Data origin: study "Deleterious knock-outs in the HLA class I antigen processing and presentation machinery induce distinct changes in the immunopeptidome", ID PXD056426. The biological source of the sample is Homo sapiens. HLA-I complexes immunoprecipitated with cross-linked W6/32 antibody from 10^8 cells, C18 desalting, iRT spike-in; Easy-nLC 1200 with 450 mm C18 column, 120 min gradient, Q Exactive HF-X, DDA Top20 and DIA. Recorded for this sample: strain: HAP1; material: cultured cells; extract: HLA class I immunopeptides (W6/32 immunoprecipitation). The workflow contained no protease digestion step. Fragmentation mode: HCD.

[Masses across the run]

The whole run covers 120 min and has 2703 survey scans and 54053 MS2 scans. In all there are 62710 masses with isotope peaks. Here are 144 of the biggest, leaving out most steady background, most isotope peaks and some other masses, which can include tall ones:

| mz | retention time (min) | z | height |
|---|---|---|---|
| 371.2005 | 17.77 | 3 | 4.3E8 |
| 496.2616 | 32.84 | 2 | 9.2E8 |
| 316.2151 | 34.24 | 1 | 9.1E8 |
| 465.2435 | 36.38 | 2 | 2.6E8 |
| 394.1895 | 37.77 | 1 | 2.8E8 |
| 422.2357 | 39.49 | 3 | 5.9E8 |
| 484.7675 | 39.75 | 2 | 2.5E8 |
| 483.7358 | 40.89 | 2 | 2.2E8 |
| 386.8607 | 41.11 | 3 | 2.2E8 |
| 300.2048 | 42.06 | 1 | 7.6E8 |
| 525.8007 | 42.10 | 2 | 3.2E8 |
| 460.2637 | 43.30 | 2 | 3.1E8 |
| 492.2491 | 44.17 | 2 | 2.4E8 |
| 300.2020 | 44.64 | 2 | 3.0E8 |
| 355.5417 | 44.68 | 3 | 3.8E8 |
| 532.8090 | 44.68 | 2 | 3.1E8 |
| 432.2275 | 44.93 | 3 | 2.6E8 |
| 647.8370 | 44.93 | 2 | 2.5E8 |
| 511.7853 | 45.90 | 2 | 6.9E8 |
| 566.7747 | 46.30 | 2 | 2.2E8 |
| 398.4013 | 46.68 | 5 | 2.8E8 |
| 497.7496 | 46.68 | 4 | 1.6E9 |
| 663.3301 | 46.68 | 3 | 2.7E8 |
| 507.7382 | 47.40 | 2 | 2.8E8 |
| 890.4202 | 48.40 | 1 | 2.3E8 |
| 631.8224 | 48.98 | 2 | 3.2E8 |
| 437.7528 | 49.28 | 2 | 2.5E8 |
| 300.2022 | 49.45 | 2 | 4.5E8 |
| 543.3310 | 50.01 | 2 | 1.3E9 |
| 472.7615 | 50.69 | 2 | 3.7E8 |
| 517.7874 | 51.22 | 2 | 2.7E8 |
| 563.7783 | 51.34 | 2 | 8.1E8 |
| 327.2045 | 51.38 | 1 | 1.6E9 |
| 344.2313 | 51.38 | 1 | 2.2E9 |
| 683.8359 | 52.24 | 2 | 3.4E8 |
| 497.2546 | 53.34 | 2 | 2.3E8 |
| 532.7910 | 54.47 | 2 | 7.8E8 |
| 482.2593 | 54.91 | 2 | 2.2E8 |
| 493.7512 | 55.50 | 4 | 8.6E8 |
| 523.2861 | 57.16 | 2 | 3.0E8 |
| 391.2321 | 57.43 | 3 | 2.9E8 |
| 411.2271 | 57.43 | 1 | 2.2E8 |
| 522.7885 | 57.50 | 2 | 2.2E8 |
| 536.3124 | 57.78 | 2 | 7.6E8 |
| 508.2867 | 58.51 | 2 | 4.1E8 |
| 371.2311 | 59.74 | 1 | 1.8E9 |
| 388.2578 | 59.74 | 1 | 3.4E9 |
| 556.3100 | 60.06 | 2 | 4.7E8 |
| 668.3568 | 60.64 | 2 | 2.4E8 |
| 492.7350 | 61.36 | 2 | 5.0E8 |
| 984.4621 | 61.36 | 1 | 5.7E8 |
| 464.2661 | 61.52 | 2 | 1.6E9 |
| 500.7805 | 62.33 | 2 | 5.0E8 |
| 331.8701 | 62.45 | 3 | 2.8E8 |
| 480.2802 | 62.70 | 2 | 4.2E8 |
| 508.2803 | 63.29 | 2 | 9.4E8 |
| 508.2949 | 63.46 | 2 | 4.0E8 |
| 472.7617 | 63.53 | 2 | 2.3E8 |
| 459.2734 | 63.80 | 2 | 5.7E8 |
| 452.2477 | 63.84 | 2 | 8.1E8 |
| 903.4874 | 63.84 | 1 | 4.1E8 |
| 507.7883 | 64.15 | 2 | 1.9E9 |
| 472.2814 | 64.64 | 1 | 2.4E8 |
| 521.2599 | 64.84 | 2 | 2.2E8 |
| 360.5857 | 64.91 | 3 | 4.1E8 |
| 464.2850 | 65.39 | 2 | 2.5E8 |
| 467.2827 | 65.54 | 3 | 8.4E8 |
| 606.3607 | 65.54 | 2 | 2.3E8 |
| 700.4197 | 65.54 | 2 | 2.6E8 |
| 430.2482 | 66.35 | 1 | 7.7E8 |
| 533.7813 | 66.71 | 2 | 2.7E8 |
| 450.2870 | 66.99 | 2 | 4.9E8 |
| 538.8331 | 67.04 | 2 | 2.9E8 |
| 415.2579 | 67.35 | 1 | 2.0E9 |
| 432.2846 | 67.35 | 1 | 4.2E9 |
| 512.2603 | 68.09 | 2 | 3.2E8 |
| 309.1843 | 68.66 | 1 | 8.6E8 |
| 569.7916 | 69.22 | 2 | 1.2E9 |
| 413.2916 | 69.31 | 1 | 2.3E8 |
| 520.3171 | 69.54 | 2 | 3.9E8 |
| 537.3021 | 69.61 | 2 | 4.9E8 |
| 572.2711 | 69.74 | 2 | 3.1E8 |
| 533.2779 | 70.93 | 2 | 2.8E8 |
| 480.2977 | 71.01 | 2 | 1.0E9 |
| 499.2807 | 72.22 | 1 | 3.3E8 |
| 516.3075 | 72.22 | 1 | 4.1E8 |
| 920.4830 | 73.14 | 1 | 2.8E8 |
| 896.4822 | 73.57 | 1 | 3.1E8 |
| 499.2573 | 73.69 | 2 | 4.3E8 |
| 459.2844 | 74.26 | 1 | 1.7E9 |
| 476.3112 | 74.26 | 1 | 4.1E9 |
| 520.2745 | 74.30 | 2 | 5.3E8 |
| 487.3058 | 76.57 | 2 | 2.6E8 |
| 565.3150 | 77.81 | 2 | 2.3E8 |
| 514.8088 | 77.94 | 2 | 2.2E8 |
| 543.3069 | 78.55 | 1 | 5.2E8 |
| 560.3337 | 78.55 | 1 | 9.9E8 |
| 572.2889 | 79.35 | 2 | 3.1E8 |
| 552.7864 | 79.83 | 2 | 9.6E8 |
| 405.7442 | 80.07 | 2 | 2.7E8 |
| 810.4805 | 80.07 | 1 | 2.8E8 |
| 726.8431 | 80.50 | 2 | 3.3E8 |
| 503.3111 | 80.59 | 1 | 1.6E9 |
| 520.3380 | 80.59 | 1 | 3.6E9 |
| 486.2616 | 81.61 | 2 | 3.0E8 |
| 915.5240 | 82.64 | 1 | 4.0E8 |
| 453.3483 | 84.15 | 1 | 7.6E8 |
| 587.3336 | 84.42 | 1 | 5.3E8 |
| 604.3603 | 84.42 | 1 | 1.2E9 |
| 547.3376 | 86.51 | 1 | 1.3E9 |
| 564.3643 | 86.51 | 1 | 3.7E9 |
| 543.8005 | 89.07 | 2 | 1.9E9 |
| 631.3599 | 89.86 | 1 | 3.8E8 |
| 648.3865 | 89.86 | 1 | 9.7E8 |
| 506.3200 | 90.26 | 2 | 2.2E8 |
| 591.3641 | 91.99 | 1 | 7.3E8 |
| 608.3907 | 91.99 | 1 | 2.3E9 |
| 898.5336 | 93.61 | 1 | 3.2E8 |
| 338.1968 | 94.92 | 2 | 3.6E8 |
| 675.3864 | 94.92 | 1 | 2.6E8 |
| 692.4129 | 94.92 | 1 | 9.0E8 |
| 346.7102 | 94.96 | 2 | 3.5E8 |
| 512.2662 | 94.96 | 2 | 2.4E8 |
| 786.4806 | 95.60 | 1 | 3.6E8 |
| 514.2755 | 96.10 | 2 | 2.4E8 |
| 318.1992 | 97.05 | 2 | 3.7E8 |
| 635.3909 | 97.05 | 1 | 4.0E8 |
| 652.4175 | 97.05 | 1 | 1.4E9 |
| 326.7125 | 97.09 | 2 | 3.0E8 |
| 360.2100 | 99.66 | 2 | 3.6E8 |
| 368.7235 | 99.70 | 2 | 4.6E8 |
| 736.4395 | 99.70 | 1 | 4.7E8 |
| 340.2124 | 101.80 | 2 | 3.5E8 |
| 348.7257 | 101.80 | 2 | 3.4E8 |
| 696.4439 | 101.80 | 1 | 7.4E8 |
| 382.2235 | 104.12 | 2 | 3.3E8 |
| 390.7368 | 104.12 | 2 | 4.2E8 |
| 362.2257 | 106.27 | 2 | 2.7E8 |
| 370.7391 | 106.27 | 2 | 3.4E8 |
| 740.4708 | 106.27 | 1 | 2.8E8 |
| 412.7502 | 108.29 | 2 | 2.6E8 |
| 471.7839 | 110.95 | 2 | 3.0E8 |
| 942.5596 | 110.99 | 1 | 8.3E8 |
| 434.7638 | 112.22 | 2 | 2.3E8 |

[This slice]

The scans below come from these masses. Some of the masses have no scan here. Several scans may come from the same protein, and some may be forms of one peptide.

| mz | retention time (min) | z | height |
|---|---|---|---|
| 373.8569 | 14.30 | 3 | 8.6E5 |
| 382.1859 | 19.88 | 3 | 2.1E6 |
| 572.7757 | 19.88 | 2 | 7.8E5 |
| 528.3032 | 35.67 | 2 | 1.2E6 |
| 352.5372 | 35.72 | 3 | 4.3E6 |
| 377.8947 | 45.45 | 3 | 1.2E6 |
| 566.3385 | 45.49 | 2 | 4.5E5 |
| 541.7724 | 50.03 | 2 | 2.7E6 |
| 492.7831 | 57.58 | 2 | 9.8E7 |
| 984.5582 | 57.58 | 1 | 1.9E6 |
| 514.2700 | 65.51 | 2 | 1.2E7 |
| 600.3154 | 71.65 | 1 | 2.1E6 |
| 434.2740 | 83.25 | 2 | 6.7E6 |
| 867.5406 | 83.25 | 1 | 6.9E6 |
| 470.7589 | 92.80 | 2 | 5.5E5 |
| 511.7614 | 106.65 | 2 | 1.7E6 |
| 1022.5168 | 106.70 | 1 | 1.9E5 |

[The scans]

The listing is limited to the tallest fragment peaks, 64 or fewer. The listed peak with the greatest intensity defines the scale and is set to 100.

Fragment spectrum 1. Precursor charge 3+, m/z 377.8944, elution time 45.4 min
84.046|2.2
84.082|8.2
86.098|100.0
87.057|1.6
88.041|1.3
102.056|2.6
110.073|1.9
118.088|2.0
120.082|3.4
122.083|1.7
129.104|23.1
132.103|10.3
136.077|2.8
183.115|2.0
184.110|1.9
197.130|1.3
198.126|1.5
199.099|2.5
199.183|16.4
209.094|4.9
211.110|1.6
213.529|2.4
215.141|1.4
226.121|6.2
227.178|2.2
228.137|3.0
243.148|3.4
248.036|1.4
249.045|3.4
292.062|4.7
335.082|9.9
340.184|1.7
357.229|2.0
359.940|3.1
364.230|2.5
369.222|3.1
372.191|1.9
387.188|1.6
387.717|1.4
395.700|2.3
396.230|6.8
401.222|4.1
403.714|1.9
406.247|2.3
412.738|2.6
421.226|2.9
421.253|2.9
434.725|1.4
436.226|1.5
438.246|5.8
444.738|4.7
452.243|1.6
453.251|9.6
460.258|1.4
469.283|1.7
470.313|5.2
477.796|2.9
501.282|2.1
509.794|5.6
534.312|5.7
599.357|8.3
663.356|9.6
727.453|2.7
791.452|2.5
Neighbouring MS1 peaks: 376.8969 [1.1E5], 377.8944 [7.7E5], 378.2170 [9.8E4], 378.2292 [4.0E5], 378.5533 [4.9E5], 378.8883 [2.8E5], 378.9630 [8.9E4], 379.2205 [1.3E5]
Labelled peaks: 118.088 y1 | 421.226 y3 | 534.312 y4 | 663.356 y5 | 791.452 y6 | 396.230 y6++ | 453.251 y7++ | 509.794 y8++ | 227.178 b2 | 357.229 y3-CH4SO | 470.313 y4-CH4SO | 599.357 y5-CH4SO | 727.453 y6-CH4SO | 364.230 y6-CH4SO++ | 387.717 y6-NH3++ | 421.253 y7-CH4SO++ | 444.738 y7-NH3++ | 477.796 y8-CH4SO++ | 501.282 y8-NH3++ | 199.183 a2 | 228.137 int LN | 243.148 int NK | 372.191 int NKE | 84.046 imm. E-H2O | 84.082 imm. K-NH3 | 86.098 imm. L/I | 87.057 imm. N | 102.056 imm. E
What it could be:
1) LLNKEIM[Oxidation]RV 0.99
Protein: Kinetochore-associated protein 1 (KNTC1, P50748)

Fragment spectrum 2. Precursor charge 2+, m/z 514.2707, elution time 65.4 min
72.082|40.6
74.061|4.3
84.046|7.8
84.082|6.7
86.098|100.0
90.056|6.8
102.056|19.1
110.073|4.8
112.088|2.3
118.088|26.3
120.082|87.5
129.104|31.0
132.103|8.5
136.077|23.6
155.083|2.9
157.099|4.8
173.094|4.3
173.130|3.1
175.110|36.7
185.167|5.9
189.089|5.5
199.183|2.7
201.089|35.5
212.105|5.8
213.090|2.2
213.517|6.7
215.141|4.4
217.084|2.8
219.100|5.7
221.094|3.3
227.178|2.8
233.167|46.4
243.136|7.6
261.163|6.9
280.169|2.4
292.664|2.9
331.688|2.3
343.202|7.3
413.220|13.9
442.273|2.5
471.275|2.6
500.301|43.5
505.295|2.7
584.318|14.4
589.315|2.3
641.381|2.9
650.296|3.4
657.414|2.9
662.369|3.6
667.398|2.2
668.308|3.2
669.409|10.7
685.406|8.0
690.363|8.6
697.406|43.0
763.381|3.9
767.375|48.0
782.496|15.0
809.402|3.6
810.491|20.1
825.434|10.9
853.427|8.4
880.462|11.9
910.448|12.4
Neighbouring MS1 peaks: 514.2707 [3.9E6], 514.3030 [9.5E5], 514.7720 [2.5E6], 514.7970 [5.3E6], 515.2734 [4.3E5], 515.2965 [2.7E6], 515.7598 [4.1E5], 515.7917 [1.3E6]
Labelled peaks: 118.088 y1 | 175.110 y2 | 767.375 y7 | 880.462 y8 | 261.163 b2 | 589.315 b5 | 690.363 b6 | 853.427 b7 | 910.448 b8 | 157.099 y2-H2O | 233.167 a2 | 662.369 a6 | 825.434 a7 | 189.089 int DT-CO | 217.084 int DT | 221.094 int YG | 72.082 imm. V | 74.061 imm. T | 86.098 imm. L/I | 112.088 imm. R-NH3 | 120.082 imm. F | 136.077 imm. Y
What it could be:
1) FLGRDTYGV 0.99
Protein: Asparagine synthetase [glutamine-hydrolyzing] (ASNS, P08243)

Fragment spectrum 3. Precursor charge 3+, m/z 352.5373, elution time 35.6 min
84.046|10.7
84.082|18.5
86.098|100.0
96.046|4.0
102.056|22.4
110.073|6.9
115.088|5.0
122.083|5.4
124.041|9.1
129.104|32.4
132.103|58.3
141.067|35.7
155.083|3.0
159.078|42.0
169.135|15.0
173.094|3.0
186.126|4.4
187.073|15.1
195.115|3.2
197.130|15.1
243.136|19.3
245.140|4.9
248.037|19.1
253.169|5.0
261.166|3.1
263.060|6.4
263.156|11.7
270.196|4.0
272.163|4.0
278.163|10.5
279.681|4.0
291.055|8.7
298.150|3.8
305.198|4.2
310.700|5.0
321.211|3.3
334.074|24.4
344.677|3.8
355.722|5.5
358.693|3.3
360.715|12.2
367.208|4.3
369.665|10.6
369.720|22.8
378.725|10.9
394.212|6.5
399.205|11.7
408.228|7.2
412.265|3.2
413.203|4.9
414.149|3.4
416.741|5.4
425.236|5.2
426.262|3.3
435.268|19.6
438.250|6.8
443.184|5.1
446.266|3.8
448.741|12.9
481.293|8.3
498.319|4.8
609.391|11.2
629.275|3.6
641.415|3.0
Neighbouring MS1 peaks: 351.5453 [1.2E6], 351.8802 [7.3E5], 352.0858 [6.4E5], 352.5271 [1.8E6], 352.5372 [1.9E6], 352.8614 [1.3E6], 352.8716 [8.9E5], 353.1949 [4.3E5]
Labelled peaks: 132.103 y1 | 446.266 y4 | 272.163 y5++ | 378.725 y7++ | 435.268 y8++ | 187.073 b2 | 243.136 y2-H2O | 263.156 y5-H2O++ | 369.720 y7-H2O++ | 426.262 y8-H2O++ | 438.250 b4-H2O | 159.078 a2 | 155.083 int GP | 186.126 int GK | 270.196 int LR | 84.046 imm. E-H2O | 84.082 imm. K-NH3 | 86.098 imm. L/I | 102.056 imm. E
What it could be:
1) GELRGPGKEL 0.99
Protein: MRN complex-interacting protein (MRNIP, Q6NTE8)

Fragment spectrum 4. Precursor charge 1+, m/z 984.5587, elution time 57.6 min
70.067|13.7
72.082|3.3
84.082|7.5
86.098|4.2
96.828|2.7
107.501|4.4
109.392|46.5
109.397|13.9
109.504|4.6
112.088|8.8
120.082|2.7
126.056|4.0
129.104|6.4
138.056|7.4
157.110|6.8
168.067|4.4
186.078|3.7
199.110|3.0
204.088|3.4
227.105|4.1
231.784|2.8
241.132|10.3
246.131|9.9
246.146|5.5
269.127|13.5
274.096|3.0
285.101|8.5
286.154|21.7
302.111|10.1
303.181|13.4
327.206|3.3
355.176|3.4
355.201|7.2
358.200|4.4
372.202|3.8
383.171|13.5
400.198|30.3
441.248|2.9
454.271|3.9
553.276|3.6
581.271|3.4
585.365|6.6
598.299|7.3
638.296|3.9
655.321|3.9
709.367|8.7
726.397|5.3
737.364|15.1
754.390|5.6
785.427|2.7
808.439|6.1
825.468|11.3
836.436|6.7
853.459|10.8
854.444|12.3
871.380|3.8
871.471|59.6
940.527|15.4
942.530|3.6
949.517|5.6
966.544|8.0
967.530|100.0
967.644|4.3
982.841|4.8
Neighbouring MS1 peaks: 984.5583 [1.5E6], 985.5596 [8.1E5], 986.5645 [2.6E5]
Labelled peaks: 585.365 y6 | 286.154 b2 | 400.198 b3 | 598.299 b5 | 655.321 b6 | 754.390 b7 | 853.459 b8 | 581.271 b5-NH3 | 638.296 b6-NH3 | 737.364 b7-NH3 | 836.436 b8-NH3 | 372.202 a3 | 726.397 a7 | 825.468 a8 | 966.544 precursor-H2O | 967.530 precursor-NH3 | 355.201 int PTGV | 454.271 int PTGVV | 70.067 imm. P | 72.082 imm. V | 86.098 imm. L/I | 112.088 imm. R-NH3
What it could be:
1) RENPTGVVL 0.99
Protein: CNK3/IPCEF1 fusion protein (CNK3/IPCEF1, G9CGD6) (or a close relative)

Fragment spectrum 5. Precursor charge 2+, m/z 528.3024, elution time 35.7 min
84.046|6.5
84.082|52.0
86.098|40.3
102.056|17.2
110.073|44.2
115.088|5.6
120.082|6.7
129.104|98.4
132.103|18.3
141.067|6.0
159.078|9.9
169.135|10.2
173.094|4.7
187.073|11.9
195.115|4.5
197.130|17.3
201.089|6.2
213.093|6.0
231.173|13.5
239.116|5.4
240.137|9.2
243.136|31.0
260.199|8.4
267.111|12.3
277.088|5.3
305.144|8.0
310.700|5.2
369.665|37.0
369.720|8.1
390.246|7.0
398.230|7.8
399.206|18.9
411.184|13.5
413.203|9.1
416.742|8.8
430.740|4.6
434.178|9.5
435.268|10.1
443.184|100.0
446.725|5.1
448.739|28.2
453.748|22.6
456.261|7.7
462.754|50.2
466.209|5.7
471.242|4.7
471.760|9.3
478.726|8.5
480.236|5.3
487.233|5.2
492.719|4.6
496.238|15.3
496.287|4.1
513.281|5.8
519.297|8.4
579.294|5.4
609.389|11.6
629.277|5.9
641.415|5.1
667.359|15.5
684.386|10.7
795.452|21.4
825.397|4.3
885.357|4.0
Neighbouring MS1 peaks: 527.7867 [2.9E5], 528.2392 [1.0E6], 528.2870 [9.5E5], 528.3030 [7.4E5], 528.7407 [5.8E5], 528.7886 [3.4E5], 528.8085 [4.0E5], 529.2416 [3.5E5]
The same neutral mass as scan 3, in a different charge state and at about the same time. Shared peaks include that scan's b2, y1 and y8++.
Labelled peaks: 132.103 y1 | 435.268 y8++ | 187.073 b2 | 456.261 b4 | 513.281 b5 | 667.359 b7 | 795.452 b8 | 398.230 b8++ | 462.754 b9++ | 243.136 y2-H2O | 369.720 y7-H2O++ | 453.748 b9-H2O++ | 159.078 a2 | 519.297 precursor-H2O++ | 84.046 imm. E-H2O | 84.082 imm. K-NH3 | 86.098 imm. L/I | 102.056 imm. E
What it could be:
1) GELRGPGKEL 0.99
Protein: MRN complex-interacting protein (MRNIP, Q6NTE8)

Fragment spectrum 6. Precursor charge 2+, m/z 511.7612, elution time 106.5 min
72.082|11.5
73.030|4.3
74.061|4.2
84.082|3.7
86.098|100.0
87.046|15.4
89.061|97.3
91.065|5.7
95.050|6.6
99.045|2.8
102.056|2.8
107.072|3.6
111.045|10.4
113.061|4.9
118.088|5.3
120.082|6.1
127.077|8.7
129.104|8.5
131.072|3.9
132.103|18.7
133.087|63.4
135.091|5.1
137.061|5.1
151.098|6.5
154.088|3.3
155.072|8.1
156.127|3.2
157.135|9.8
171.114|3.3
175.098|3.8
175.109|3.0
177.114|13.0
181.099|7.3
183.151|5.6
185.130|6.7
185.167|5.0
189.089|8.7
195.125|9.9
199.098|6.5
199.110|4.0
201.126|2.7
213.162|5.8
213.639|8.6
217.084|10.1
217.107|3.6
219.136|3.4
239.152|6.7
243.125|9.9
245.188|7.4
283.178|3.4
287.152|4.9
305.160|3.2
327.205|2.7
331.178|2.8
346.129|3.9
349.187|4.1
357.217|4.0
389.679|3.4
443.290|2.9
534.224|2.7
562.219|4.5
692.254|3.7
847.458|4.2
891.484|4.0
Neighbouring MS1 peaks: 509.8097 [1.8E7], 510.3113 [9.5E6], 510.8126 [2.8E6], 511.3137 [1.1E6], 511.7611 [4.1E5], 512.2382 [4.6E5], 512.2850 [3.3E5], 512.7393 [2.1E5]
Labelled peaks: 132.103 y1 | 245.188 y2 | 443.290 y4 | 217.084 b2 | 346.129 b3 | 562.219 b5-H2O | 189.089 a2 | 74.061 imm. T | 86.098 imm. L/I | 102.056 imm. E | 120.082 imm. F
What it could be:
1) SEESFPTLL 0.99
Protein: Kinetochore-associated protein 1 (KNTC1, P50748)

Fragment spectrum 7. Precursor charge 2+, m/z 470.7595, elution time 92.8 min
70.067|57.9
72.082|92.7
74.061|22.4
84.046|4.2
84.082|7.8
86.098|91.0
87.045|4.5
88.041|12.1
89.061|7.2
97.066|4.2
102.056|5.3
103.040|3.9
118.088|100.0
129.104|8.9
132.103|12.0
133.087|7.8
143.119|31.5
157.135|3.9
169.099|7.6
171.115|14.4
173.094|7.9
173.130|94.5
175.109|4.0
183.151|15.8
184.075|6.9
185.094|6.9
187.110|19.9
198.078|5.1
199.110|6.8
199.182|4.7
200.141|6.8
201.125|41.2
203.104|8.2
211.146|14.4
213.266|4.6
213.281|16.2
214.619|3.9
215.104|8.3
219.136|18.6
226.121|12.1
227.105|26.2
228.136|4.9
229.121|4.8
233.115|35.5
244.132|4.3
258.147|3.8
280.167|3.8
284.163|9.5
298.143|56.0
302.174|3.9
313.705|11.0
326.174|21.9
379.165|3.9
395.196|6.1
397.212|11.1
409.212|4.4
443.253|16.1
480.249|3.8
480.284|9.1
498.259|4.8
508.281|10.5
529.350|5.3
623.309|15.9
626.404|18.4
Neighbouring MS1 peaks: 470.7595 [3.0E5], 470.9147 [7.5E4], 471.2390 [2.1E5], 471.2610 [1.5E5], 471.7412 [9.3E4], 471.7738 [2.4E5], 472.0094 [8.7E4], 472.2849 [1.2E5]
Labelled peaks: 118.088 y1 | 233.115 y2 | 443.253 y4 | 201.125 b2 | 498.259 b5 | 215.104 y2-H2O | 280.167 b3-H2O | 409.212 b4-H2O | 480.249 b5-H2O | 173.130 a2 | 169.099 int AP | 183.151 int LP-CO | 199.110 int PE-CO | 211.146 int LP | 227.105 int PE | 229.121 int LD | 298.143 int PEA | 326.174 int PLD | 395.196 int PEAP | 397.212 int APLD | 508.281 int PEAPL | 623.309 int PEAPLD | 70.067 imm. P | 72.082 imm. V | 84.046 imm. E-H2O | 86.098 imm. L/I | 88.041 imm. D | 102.056 imm. E
What it could be:
1) SLPEAPLDV 0.99
Protein: Ankyrin repeat domain-containing protein 11 (ANKRD11, Q6UB99)

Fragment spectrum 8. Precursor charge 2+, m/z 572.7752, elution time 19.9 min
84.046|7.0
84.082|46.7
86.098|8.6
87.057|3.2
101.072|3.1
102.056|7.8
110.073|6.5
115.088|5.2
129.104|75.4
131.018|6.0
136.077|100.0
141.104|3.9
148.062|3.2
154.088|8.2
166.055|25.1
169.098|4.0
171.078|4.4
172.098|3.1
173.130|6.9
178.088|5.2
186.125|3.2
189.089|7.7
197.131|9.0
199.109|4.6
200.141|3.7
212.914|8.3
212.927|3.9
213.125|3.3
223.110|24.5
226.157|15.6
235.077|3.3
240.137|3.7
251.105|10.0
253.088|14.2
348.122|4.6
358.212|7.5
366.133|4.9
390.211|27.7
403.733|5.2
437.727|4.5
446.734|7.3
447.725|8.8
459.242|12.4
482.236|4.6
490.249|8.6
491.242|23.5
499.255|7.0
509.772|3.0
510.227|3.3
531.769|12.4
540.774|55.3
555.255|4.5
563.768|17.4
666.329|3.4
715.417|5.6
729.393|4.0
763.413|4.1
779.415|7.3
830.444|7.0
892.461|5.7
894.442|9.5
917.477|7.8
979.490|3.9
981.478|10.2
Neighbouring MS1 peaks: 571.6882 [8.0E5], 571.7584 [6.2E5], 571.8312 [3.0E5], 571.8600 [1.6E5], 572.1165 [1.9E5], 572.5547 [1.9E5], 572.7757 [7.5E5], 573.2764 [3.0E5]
Labelled peaks: 166.055 y1 | 253.088 y2 | 510.227 y4 | 666.329 y5 | 779.415 y6 | 390.211 y6++ | 894.442 y7 | 447.725 y7++ | 981.478 y8 | 491.242 y8++ | 251.105 b2 | 366.133 b3 | 763.413 b6 | 892.461 b7 | 446.734 b7++ | 979.490 b8 | 490.249 b8++ | 189.089 y2-CH4SO | 235.077 y2-H2O | 715.417 y6-CH4SO | 358.212 y6-CH4SO++ | 830.444 y7-CH4SO | 917.477 y8-CH4SO | 459.242 y8-CH4SO++ | 482.236 y8-H2O++ | 348.122 b3-H2O | 437.727 b7-H2O++ | 223.110 a2 | 540.774 precursor-CH4SO++ | 563.768 precursor-H2O++ | 84.046 imm. E-H2O | 84.082 imm. K-NH3 | 86.098 imm. L/I | 102.056 imm. E | 136.077 imm. Y
What it could be:
1) YSDLRKESM[Oxidation] 0.99
Protein: DNA replication licensing factor MCM2 (MCM2, P49736)

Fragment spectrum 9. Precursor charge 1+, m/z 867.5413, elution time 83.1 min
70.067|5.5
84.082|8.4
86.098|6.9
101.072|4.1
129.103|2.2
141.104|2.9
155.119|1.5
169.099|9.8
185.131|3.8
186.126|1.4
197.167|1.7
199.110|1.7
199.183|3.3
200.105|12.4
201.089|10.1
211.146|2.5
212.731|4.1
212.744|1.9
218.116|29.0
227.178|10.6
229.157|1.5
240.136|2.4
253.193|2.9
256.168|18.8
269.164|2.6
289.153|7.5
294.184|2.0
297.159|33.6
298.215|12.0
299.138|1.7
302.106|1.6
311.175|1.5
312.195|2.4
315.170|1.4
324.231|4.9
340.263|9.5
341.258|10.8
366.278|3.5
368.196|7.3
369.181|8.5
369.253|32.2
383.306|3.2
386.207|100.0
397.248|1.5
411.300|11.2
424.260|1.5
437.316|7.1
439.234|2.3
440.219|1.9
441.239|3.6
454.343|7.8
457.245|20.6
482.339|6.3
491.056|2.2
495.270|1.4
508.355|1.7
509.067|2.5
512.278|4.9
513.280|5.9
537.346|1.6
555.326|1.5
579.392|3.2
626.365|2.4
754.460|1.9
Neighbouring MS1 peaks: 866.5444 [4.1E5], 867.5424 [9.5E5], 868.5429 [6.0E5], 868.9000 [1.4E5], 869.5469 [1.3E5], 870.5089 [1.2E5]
Labelled peaks: 218.116 y2 | 289.153 y3 | 386.207 y4 | 457.245 y5 | 754.460 y8 | 227.178 b2 | 340.263 b3 | 411.300 b4 | 482.339 b5 | 579.392 b6 | 200.105 y2-H2O | 368.196 y4-H2O | 369.181 y4-NH3 | 440.219 y5-NH3 | 199.183 a2 | 383.306 a4 | 454.343 a5 | 141.104 int AP-CO | 169.099 int AP | 185.131 int LA | 240.136 int AAP | 256.168 int LAA | 297.159 int PAQ | 298.215 int LLA | 311.175 int AAPA | 369.253 int LLAA | 70.067 imm. P | 86.098 imm. L/I | 101.072 imm. Q
What it could be:
1) LLLAAPAQA 0.99
Protein: Ganglioside GM2 activator (GM2A, P17900)

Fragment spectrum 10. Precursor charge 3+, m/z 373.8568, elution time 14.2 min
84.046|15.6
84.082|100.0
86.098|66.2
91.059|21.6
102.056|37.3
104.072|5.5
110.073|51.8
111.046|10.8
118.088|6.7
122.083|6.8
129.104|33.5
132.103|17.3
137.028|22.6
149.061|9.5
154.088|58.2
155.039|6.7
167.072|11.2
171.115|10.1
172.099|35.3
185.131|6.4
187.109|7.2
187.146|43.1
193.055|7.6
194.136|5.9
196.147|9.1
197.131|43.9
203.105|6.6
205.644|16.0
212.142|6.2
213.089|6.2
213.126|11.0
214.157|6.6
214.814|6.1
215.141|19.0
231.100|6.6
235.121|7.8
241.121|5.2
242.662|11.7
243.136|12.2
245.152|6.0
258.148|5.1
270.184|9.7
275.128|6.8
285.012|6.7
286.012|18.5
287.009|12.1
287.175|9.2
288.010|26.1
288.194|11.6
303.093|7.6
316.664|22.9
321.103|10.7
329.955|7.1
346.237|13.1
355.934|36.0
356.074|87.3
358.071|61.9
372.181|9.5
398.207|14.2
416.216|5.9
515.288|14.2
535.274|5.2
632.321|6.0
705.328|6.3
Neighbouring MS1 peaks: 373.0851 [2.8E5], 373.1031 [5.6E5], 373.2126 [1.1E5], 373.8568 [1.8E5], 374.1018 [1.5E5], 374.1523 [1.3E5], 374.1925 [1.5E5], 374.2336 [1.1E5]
Labelled peaks: 132.103 y1 | 398.207 y3 | 632.321 y5 | 316.664 y5++ | 258.148 b2 | 243.136 y2-H2O | 372.181 y6-H2O++ | 241.121 b2-NH3 | 705.328 b6-NH3 | 84.046 imm. E-H2O | 84.082 imm. K-NH3 | 86.098 imm. L/I | 102.056 imm. E | 110.073 imm. H
What it could be:
1) KETEPHHEL 0.99
Protein: Mitogen-activated protein kinase kinase kinase kinase 3 (MAP4K3, Q8IVH8)

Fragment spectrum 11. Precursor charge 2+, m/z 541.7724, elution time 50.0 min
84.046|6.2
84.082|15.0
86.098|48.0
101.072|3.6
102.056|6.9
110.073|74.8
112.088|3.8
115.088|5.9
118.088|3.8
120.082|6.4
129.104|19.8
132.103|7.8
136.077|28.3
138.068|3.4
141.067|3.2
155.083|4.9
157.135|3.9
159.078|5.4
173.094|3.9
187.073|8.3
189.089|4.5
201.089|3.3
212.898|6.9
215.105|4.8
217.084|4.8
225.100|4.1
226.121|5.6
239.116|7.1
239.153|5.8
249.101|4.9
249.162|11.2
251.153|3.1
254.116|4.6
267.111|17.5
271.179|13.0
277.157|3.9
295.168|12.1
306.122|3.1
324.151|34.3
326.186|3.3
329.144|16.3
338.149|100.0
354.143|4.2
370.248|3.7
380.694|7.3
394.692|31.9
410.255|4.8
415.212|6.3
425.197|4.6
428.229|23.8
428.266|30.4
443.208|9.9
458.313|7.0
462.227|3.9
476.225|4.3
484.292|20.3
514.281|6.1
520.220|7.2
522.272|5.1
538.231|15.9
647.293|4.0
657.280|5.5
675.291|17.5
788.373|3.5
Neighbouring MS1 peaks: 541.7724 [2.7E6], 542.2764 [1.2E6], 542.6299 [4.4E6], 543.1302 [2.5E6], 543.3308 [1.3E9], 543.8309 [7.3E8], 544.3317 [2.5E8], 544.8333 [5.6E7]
Labelled peaks: 132.103 y1 | 295.168 y2 | 267.111 b2 | 354.143 b3 | 538.231 b5 | 675.291 b6 | 338.149 b6++ | 788.373 b7 | 394.692 b7++ | 476.225 b8++ | 277.157 y2-H2O | 249.101 b2-H2O | 520.220 b5-H2O | 657.280 b6-H2O | 329.144 b6-H2O++ | 239.116 a2 | 647.293 a6 | 189.089 int ES-CO | 217.084 int ES | 225.100 int SH | 251.153 int HL | 84.046 imm. E-H2O | 86.098 imm. L/I | 102.056 imm. E | 110.073 imm. H | 136.077 imm. Y
What it could be:
1) HESPSHLYL 0.99
Protein: Calcium/calmodulin-dependent protein kinase type 1B (PNCK, Q6P2M8)

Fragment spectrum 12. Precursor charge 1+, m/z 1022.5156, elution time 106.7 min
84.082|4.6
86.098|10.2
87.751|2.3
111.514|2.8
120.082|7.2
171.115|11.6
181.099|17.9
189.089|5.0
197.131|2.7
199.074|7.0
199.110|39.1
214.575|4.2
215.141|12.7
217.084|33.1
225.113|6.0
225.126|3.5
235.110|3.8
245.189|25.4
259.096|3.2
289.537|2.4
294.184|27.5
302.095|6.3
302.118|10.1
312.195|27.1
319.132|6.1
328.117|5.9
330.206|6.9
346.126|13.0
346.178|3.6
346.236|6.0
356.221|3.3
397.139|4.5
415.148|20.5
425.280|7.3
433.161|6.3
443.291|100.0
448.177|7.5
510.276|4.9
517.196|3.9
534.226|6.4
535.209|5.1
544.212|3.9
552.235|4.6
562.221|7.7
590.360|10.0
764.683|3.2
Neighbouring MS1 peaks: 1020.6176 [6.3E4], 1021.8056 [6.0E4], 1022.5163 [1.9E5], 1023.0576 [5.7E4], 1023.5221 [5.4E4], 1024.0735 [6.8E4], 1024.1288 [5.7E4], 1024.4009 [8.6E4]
Same neutral mass as scan 6, in a different charge state and at about the same time. Recurring here: that scan's b2, b3, y2 and y4.
Labelled peaks: 245.189 y2 | 346.236 y3 | 443.291 y4 | 590.360 y5 | 217.084 b2 | 346.126 b3 | 433.161 b4 | 425.280 y4-H2O | 415.148 b4-H2O | 562.221 b5-H2O | 189.089 a2 | 171.115 int PT-CO | 181.099 int PT-H2O | 197.131 int TL-H2O | 199.110 int PT | 215.141 int TL | 235.110 int SF | 259.096 int EE | 294.184 int PTL-H2O | 312.195 int PTL | 346.178 int FPT | 86.098 imm. L/I | 120.082 imm. F
What it could be:
1) SEESFPTLL 0.99
Protein: Kinetochore-associated protein 1 (KNTC1, P50748)

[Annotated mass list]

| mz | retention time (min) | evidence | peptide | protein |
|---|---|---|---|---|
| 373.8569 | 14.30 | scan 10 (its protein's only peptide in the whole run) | KETEPHHEL | MAP4K3 (rests on one peptide) |
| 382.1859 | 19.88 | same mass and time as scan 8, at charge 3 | YSDLRKESM[Oxidation] | MCM2 |
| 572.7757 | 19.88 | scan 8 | YSDLRKESM[Oxidation] | MCM2 |
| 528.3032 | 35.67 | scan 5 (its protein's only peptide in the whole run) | GELRGPGKEL | MRNIP (rests on one peptide) |
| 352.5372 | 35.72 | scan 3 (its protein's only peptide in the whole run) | GELRGPGKEL | MRNIP (rests on one peptide) |
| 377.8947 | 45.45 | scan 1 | LLNKEIM[Oxidation]RV | KNTC1 |
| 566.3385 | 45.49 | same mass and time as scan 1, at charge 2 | LLNKEIM[Oxidation]RV | KNTC1 |
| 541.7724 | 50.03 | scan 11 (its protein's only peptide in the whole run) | HESPSHLYL | PNCK (rests on one peptide) |
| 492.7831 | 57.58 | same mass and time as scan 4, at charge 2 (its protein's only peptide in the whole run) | RENPTGVVL | CNK3/IPCEF1 (or a close relative) (rests on one peptide) |
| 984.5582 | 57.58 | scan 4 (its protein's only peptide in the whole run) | RENPTGVVL | CNK3/IPCEF1 (or a close relative) (rests on one peptide) |
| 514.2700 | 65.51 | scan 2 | FLGRDTYGV | ASNS |
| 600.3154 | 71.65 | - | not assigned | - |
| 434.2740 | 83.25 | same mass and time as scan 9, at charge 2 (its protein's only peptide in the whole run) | LLLAAPAQA | GM2A (rests on one peptide) |
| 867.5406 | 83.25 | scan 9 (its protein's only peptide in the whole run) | LLLAAPAQA | GM2A (rests on one peptide) |
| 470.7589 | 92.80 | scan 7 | SLPEAPLDV | ANKRD11 |
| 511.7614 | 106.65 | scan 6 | SEESFPTLL | KNTC1 |
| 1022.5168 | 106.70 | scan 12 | SEESFPTLL | KNTC1 |

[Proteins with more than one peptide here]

- Scans 1, 6 and 12: 2 peptides of Kinetochore-associated protein 1 (KNTC1, P50748). These scans cover residues 856-864 and 1613-1621 of its 2209 residues.